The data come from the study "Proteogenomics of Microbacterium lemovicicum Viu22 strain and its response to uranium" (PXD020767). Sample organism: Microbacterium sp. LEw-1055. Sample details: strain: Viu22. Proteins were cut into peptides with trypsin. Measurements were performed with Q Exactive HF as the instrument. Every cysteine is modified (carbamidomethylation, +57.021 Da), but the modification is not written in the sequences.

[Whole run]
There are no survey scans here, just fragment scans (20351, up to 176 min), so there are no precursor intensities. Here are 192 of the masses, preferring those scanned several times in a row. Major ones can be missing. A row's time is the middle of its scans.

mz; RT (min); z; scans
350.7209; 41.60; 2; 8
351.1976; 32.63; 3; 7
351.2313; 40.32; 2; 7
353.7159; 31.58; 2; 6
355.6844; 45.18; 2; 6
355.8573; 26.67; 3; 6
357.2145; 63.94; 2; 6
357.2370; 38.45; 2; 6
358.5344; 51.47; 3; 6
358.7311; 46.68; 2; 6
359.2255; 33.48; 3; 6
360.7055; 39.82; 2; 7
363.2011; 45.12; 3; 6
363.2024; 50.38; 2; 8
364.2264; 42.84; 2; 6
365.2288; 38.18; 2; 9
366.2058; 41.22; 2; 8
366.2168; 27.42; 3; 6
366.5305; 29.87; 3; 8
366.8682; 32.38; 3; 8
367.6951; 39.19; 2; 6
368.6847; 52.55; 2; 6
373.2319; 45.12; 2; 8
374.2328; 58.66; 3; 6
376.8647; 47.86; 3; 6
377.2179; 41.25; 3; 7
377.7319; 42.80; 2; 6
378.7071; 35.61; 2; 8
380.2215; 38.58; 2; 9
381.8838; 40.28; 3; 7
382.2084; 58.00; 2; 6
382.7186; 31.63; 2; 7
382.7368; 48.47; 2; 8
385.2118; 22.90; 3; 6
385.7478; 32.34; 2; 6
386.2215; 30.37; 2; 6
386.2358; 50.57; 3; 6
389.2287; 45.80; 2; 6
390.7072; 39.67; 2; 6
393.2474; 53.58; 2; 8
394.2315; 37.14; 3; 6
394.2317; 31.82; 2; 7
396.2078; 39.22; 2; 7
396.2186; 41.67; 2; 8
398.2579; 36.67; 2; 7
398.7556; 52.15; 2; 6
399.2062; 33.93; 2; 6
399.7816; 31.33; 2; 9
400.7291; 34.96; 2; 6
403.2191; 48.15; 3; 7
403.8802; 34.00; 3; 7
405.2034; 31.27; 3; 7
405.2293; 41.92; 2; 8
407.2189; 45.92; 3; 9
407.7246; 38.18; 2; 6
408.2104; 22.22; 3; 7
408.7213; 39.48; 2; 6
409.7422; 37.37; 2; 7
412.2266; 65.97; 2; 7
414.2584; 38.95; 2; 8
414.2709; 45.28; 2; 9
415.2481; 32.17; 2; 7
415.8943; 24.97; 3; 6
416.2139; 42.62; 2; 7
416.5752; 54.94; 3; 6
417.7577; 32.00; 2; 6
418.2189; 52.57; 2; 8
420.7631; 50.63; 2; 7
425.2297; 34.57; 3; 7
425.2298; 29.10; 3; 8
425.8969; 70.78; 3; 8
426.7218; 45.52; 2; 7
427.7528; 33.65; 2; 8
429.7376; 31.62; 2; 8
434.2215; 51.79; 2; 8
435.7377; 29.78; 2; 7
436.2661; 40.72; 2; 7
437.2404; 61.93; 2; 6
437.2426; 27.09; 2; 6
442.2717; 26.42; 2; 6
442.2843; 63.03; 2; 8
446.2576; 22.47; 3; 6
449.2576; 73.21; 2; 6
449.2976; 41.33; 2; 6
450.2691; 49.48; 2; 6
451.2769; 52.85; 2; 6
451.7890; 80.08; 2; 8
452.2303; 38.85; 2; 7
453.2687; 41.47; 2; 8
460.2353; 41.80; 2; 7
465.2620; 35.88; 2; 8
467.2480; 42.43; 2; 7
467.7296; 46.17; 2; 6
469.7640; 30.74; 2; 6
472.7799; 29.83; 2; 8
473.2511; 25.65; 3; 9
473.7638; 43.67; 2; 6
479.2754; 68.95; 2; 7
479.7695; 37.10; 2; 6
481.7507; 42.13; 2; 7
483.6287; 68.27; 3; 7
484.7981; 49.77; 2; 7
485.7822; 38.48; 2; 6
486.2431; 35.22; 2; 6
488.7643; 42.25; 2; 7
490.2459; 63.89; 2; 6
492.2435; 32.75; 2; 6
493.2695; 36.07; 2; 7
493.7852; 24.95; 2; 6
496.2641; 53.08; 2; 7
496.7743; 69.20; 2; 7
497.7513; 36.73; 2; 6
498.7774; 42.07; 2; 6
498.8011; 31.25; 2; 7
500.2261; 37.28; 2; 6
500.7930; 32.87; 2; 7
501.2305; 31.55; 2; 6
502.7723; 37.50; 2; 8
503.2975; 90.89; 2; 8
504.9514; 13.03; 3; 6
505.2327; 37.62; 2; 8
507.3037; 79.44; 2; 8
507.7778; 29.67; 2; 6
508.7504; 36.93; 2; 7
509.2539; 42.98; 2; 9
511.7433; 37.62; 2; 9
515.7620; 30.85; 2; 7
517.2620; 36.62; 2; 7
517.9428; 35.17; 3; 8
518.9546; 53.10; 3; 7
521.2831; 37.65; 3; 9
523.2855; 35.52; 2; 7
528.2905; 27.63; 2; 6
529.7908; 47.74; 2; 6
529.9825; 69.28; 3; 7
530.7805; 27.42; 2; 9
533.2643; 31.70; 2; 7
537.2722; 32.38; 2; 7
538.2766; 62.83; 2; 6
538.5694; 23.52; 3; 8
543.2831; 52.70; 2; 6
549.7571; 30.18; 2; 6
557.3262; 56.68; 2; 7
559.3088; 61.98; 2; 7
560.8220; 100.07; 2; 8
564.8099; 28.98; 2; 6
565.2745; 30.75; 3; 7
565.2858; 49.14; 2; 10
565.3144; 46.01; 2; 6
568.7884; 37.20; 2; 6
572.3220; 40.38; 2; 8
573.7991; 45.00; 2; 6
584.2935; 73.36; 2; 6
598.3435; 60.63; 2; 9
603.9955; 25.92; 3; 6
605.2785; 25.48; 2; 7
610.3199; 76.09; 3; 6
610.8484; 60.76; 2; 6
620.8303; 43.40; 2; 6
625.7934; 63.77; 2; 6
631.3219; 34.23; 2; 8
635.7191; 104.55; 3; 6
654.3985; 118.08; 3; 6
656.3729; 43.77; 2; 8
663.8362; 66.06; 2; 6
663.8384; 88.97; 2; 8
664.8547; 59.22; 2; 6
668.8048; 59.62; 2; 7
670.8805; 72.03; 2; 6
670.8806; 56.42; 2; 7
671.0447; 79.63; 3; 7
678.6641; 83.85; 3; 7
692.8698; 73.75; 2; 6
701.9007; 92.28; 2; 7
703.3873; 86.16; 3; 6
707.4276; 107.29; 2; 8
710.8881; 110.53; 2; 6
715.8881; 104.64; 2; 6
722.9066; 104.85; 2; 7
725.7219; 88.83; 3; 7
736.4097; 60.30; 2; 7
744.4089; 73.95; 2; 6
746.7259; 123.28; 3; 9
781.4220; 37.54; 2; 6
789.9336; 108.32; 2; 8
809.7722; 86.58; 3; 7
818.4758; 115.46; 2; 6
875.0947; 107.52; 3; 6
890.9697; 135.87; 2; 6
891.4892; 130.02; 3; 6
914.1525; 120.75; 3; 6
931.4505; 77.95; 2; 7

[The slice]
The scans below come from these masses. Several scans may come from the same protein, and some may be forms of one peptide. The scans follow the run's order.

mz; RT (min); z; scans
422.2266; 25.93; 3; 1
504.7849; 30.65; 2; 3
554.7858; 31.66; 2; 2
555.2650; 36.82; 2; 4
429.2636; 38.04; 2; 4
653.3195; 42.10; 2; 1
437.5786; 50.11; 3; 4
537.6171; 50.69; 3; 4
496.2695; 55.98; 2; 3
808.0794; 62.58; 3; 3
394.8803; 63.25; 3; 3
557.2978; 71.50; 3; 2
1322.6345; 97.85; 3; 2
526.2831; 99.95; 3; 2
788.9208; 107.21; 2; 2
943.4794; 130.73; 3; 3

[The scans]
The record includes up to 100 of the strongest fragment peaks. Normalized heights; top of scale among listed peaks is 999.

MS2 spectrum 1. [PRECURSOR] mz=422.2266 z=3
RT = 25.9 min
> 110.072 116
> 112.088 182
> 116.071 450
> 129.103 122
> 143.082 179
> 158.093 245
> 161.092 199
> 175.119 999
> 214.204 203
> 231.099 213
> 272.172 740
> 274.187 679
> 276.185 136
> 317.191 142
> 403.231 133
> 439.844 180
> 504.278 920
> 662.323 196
Fragment assignments: 112.09 -> imm R-NH3; 158.09 -> y1-NH3; 175.12 -> y1; 231.10 -> int. TE; 274.19 -> y2; 276.19 -> a2; 403.23 -> y3; 504.28 -> y4; 662.32 -> b5
Assignment: RFKDDVTEVR, 99%

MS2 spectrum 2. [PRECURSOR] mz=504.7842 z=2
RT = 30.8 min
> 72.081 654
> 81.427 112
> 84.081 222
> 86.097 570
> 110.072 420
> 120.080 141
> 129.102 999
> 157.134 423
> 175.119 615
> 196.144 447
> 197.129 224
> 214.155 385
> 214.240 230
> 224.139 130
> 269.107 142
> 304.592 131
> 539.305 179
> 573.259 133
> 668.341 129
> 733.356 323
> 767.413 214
Fragment assignments: 72.08 -> imm V; 86.10 -> imm L/I; 110.07 -> imm H; 175.12 -> y1; 214.16 -> a2; 224.14 -> b2-H2O; 539.31 -> y5; 668.34 -> y6; 767.41 -> y7
Assignment: QLVEGIGHR, 99%

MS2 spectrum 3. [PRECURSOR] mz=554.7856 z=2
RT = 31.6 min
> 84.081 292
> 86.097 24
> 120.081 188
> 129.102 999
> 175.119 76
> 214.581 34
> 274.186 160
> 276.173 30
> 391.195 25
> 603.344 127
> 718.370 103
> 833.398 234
Fragment assignments: 84.08 -> imm K-NH3; 120.08 -> imm F; 175.12 -> y1; 274.19 -> y2; 276.17 -> b2; 391.20 -> b3; 603.34 -> y5; 718.37 -> y6; 833.40 -> y7
Assignment: FKDDVTEVR, 98%

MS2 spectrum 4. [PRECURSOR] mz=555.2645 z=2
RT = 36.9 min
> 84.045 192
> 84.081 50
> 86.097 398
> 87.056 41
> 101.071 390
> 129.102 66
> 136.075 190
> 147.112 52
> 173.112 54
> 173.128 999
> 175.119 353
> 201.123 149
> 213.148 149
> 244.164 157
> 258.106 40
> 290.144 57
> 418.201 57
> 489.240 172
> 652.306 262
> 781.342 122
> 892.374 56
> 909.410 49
Fragment assignments: 84.05 -> imm E-H2O; 86.10 -> imm L/I; 101.07 -> imm Q; 136.08 -> imm Y; 173.13 -> a2; 175.12 -> y1; 201.12 -> b2; 258.11 -> int. QE; 290.14 -> y2; 418.20 -> y3; 489.24 -> y4; 652.31 -> y5; 781.34 -> y6; 892.37 -> y7-NH3; 909.41 -> y7
Assignment: SLQEYAQDR, 99%

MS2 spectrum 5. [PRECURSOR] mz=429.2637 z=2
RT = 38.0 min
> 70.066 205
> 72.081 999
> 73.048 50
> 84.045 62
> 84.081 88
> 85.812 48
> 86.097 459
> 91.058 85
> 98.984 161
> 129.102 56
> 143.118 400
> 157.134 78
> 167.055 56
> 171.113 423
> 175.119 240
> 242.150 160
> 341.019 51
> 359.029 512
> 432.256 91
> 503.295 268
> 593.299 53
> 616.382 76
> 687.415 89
Fragment assignments: 72.08 -> imm V; 86.10 -> imm L/I; 143.12 -> a2; 171.11 -> b2; 175.12 -> y1; 242.15 -> b3; 432.26 -> y4; 503.30 -> y5; 616.38 -> y6; 687.42 -> y7
Assignment: VAALASAVR, 99%

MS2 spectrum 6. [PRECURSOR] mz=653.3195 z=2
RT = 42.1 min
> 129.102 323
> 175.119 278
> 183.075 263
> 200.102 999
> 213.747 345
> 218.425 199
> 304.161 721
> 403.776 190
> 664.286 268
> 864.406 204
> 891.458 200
Fragment assignments: 175.12 -> y1; 183.08 -> b2-NH3; 200.10 -> b2; 304.16 -> y2; 664.29 -> y6; 864.41 -> y8
Assignment: AQIESLASSDER, 90%

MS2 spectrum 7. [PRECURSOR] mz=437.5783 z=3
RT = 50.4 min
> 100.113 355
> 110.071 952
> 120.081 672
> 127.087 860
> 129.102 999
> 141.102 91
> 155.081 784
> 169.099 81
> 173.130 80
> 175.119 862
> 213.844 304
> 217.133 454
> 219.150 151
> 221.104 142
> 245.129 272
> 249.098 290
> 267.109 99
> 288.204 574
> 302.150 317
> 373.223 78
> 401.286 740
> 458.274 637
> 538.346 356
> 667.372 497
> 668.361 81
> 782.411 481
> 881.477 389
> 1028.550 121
Fragment assignments: 110.07 -> imm H; 120.08 -> imm F; 127.09 -> int. GP-CO; 155.08 -> int. GP; 169.10 -> b2-NH3; 175.12 -> y1; 217.13 -> int. PF-CO; 245.13 -> int. PF; 249.10 -> int. EH-H2O; 267.11 -> int. EH; 288.20 -> y2; 302.15 -> int. GPF; 401.29 -> y3; 538.35 -> y4; 782.41 -> y6; 881.48 -> y7; 1028.55 -> y8
Assignment: KGPFVDEHLLR, 99%

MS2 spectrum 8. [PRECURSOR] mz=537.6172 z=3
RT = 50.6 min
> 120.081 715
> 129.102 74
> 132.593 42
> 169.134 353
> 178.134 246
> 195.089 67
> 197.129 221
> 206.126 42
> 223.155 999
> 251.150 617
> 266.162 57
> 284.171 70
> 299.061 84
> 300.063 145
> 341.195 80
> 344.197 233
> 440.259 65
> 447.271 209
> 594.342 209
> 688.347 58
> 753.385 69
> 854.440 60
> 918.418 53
Fragment assignments: 120.08 -> imm F; 129.10 -> y1-H2O; 169.13 -> int. PV-CO; 195.09 -> int. GH; 197.13 -> int. PV; 223.16 -> a2; 251.15 -> b2; 266.16 -> y2-H2O; 284.17 -> y2; 341.20 -> y3; 344.20 -> int. PVF; 440.26 -> y4; 447.27 -> b4; 594.34 -> b5; 688.35 -> y6; 753.39 -> y7-CH4SO; 854.44 -> y8-CH4SO; 918.42 -> y8
Assignment: HIPVFVTETM[Oxidation]VGHK, 99%

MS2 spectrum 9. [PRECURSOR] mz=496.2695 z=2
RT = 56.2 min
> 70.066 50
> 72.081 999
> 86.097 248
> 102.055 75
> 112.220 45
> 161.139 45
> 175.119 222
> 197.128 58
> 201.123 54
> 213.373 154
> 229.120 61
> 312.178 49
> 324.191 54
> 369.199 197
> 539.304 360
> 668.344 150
Compared with scan 2, this peptide measures about 17.03 Da lighter. The peaks in common include scan 2's y1, y5 and y6.
Fragment assignments: 72.08 -> imm V; 86.10 -> imm L/I; 102.06 -> imm E; 175.12 -> y1; 197.13 -> a2; 201.12 -> int. VE-CO; 229.12 -> int. VE; 312.18 -> y2; 324.19 -> b3; 369.20 -> y3; 539.30 -> y5; 668.34 -> y6
Assignment: [Gln->pyro-Glu]-QLVEGIGHR, 99%

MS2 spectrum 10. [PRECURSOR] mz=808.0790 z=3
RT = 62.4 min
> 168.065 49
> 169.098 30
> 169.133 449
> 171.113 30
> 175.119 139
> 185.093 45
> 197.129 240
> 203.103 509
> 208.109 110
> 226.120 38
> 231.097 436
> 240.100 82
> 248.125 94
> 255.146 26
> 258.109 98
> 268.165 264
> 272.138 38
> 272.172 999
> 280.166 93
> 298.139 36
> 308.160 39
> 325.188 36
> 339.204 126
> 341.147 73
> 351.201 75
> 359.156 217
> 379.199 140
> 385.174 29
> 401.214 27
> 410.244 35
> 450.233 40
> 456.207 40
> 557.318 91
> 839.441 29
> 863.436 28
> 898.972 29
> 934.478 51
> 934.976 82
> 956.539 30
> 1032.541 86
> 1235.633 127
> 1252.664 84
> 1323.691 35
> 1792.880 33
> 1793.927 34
Fragment assignments: nothing assigned
Assignment: no confident match

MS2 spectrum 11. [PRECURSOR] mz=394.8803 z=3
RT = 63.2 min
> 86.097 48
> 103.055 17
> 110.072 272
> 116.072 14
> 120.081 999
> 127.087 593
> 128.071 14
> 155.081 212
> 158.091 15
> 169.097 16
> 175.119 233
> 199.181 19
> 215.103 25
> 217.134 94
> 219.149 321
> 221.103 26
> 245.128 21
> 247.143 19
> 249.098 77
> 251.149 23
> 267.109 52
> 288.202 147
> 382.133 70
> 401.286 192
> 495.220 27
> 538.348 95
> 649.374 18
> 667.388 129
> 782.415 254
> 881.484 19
Against scan 7, the neutral mass is about 128.09 Da lighter. The peaks in common include scan 7's y1, y2, y3, y4, y6 and y7.
Fragment assignments: 86.10 -> imm L/I; 110.07 -> imm H; 120.08 -> imm F; 127.09 -> a2; 155.08 -> b2; 158.09 -> y1-NH3; 175.12 -> y1; 215.10 -> int. VD; 217.13 -> int. PF-CO; 219.15 -> int. FV-CO; 245.13 -> int. PF; 247.14 -> int. FV; 249.10 -> int. EH-H2O; 251.15 -> int. HL; 267.11 -> int. EH; 288.20 -> y2; 382.13 -> int. DEH; 401.29 -> y3; 495.22 -> int. DEHL; 538.35 -> y4; 649.37 -> y5-H2O; 667.39 -> y5; 782.42 -> y6; 881.48 -> y7
Assignment: GPFVDEHLLR, 99%

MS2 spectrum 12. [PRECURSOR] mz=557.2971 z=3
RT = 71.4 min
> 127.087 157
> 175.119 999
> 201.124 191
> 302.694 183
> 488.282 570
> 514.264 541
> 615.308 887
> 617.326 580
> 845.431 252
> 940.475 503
Fragment assignments: 127.09 -> b2-NH3 2+; 175.12 -> y1; 488.28 -> y4; 514.26 -> b4; 615.31 -> b5; 617.33 -> y5; 845.43 -> y7; 940.48 -> b8
Assignment: LREDTPIDLEIAER, 99%

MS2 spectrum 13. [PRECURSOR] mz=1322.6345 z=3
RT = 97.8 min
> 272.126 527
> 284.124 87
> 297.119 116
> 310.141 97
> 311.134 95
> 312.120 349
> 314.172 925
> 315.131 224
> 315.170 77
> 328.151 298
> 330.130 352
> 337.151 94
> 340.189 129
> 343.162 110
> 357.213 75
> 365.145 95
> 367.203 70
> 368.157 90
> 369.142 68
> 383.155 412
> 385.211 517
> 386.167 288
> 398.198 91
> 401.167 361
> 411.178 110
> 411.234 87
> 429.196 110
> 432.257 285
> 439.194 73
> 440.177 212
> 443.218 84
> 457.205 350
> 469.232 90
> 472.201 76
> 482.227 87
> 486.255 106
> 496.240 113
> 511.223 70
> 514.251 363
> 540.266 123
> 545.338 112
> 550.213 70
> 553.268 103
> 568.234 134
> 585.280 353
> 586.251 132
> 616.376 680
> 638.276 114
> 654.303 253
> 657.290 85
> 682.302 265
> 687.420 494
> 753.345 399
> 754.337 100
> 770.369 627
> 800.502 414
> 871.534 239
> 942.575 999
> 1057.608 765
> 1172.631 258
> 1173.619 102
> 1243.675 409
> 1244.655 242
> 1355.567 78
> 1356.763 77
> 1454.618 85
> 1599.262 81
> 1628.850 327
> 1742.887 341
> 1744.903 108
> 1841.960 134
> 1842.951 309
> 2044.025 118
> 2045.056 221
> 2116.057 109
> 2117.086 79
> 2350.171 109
Fragment assignments: nothing assigned
Assignment: no reliable match

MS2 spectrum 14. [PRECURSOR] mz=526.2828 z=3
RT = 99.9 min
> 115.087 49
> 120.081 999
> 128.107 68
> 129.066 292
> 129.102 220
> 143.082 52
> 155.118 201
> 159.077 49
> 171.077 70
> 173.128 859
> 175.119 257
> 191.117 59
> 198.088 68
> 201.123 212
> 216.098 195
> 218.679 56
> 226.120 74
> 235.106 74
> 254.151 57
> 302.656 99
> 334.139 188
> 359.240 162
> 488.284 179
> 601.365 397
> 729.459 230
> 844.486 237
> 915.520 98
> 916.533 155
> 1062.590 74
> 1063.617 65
Fragment assignments: 120.08 -> imm F; 129.07 -> b2; 159.08 -> int. AS; 173.13 -> int. SI-CO; 175.12 -> y1; 198.09 -> b3-H2O; 201.12 -> int. SI; 216.10 -> b3; 334.14 -> int. ADF; 359.24 -> y3; 488.28 -> y4; 601.37 -> y5; 729.46 -> y6; 844.49 -> y7; 915.52 -> y8; 1062.59 -> y9
Assignment: GASIADFADKLEALR, 99%

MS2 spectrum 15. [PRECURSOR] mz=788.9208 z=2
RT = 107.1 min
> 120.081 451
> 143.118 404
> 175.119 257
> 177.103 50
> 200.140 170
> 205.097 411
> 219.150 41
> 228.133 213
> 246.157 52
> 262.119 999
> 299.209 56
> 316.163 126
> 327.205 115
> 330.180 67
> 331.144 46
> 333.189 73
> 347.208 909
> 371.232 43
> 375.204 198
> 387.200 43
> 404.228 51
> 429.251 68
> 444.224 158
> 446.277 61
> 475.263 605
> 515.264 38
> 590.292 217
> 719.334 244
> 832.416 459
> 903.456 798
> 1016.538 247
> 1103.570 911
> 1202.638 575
Fragment assignments: 120.08 -> imm F; 175.12 -> y1; 177.10 -> a2; 205.10 -> b2; 228.13 -> int. GGI; 246.16 -> y2; 262.12 -> b3; 316.16 -> y3-NH3; 327.21 -> int. GGIV; 333.19 -> y3; 347.21 -> a4; 371.23 -> int. VSLA; 375.20 -> b4; 387.20 -> y4-NH3; 404.23 -> y4; 475.26 -> y5; 590.29 -> y6; 719.33 -> y7; 832.42 -> y8; 903.46 -> y9; 1016.54 -> y10; 1103.57 -> y11; 1202.64 -> y12
Assignment: FGGIVSLALEDAASAR, 99%

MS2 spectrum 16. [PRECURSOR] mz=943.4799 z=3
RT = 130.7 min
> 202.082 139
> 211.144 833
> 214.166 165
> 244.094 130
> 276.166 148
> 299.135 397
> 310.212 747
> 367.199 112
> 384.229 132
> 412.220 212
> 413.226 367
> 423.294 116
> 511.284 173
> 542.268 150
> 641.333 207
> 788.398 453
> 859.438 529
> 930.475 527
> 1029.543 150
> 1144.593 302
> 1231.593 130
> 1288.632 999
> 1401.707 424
Fragment assignments: 202.08 -> b2; 211.14 -> int. PL; 244.09 -> int. EN; 276.17 -> y2; 299.14 -> b3; 310.21 -> int. PLV; 412.22 -> b4; 413.23 -> y3; 423.29 -> int. PLVI; 511.28 -> b5; 542.27 -> y4; 641.33 -> y5; 788.40 -> y6; 859.44 -> y7; 930.48 -> y8; 1029.54 -> y9; 1144.59 -> y10; 1231.59 -> y11; 1288.63 -> y12; 1401.71 -> y13
Assignment: NSPLVIGLGEGENFLGSDVAAFVEHTR, 99%

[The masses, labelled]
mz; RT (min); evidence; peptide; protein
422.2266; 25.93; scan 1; RFKDDVTEVR; infB
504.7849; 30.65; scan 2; QLVEGIGHR; -
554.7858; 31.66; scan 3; FKDDVTEVR; infB
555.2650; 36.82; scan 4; SLQEYAQDR; -
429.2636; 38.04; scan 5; VAALASAVR; a variant or close relative of proA
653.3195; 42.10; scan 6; AQIESLASSDER; -
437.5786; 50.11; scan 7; KGPFVDEHLLR; rpsS
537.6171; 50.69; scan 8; HIPVFVTETM[Oxidation]VGHK; rpsS
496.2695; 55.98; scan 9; [Gln->pyro-Glu]-QLVEGIGHR; -
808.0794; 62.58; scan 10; no label; -
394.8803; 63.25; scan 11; GPFVDEHLLR; rpsS
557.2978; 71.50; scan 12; LREDTPIDLEIAER; -
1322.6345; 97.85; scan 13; no label; -
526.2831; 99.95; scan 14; GASIADFADKLEALR; infB
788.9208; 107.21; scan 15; FGGIVSLALEDAASAR; -
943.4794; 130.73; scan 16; NSPLVIGLGEGENFLGSDVAAFVEHTR; Glutamine--fructose-6-phosphate aminotransferase [isomerizing] (A0A4Y3QIX3)

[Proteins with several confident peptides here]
- Scans 1, 3 and 14: 3 peptides of Translation initiation factor IF-2 (infB, A0A4Y3QHI4, Microbacterium testaceum). These scans cover residues 339-353 and 895-904 of its 936 residues.
- Scans 7, 8 and 11: 3 peptides of Small ribosomal subunit protein uS19 (rpsS, A0A147EWT3, Microbacterium testaceum). These scans cover residues 7-17 and 57-70 of its 93 residues.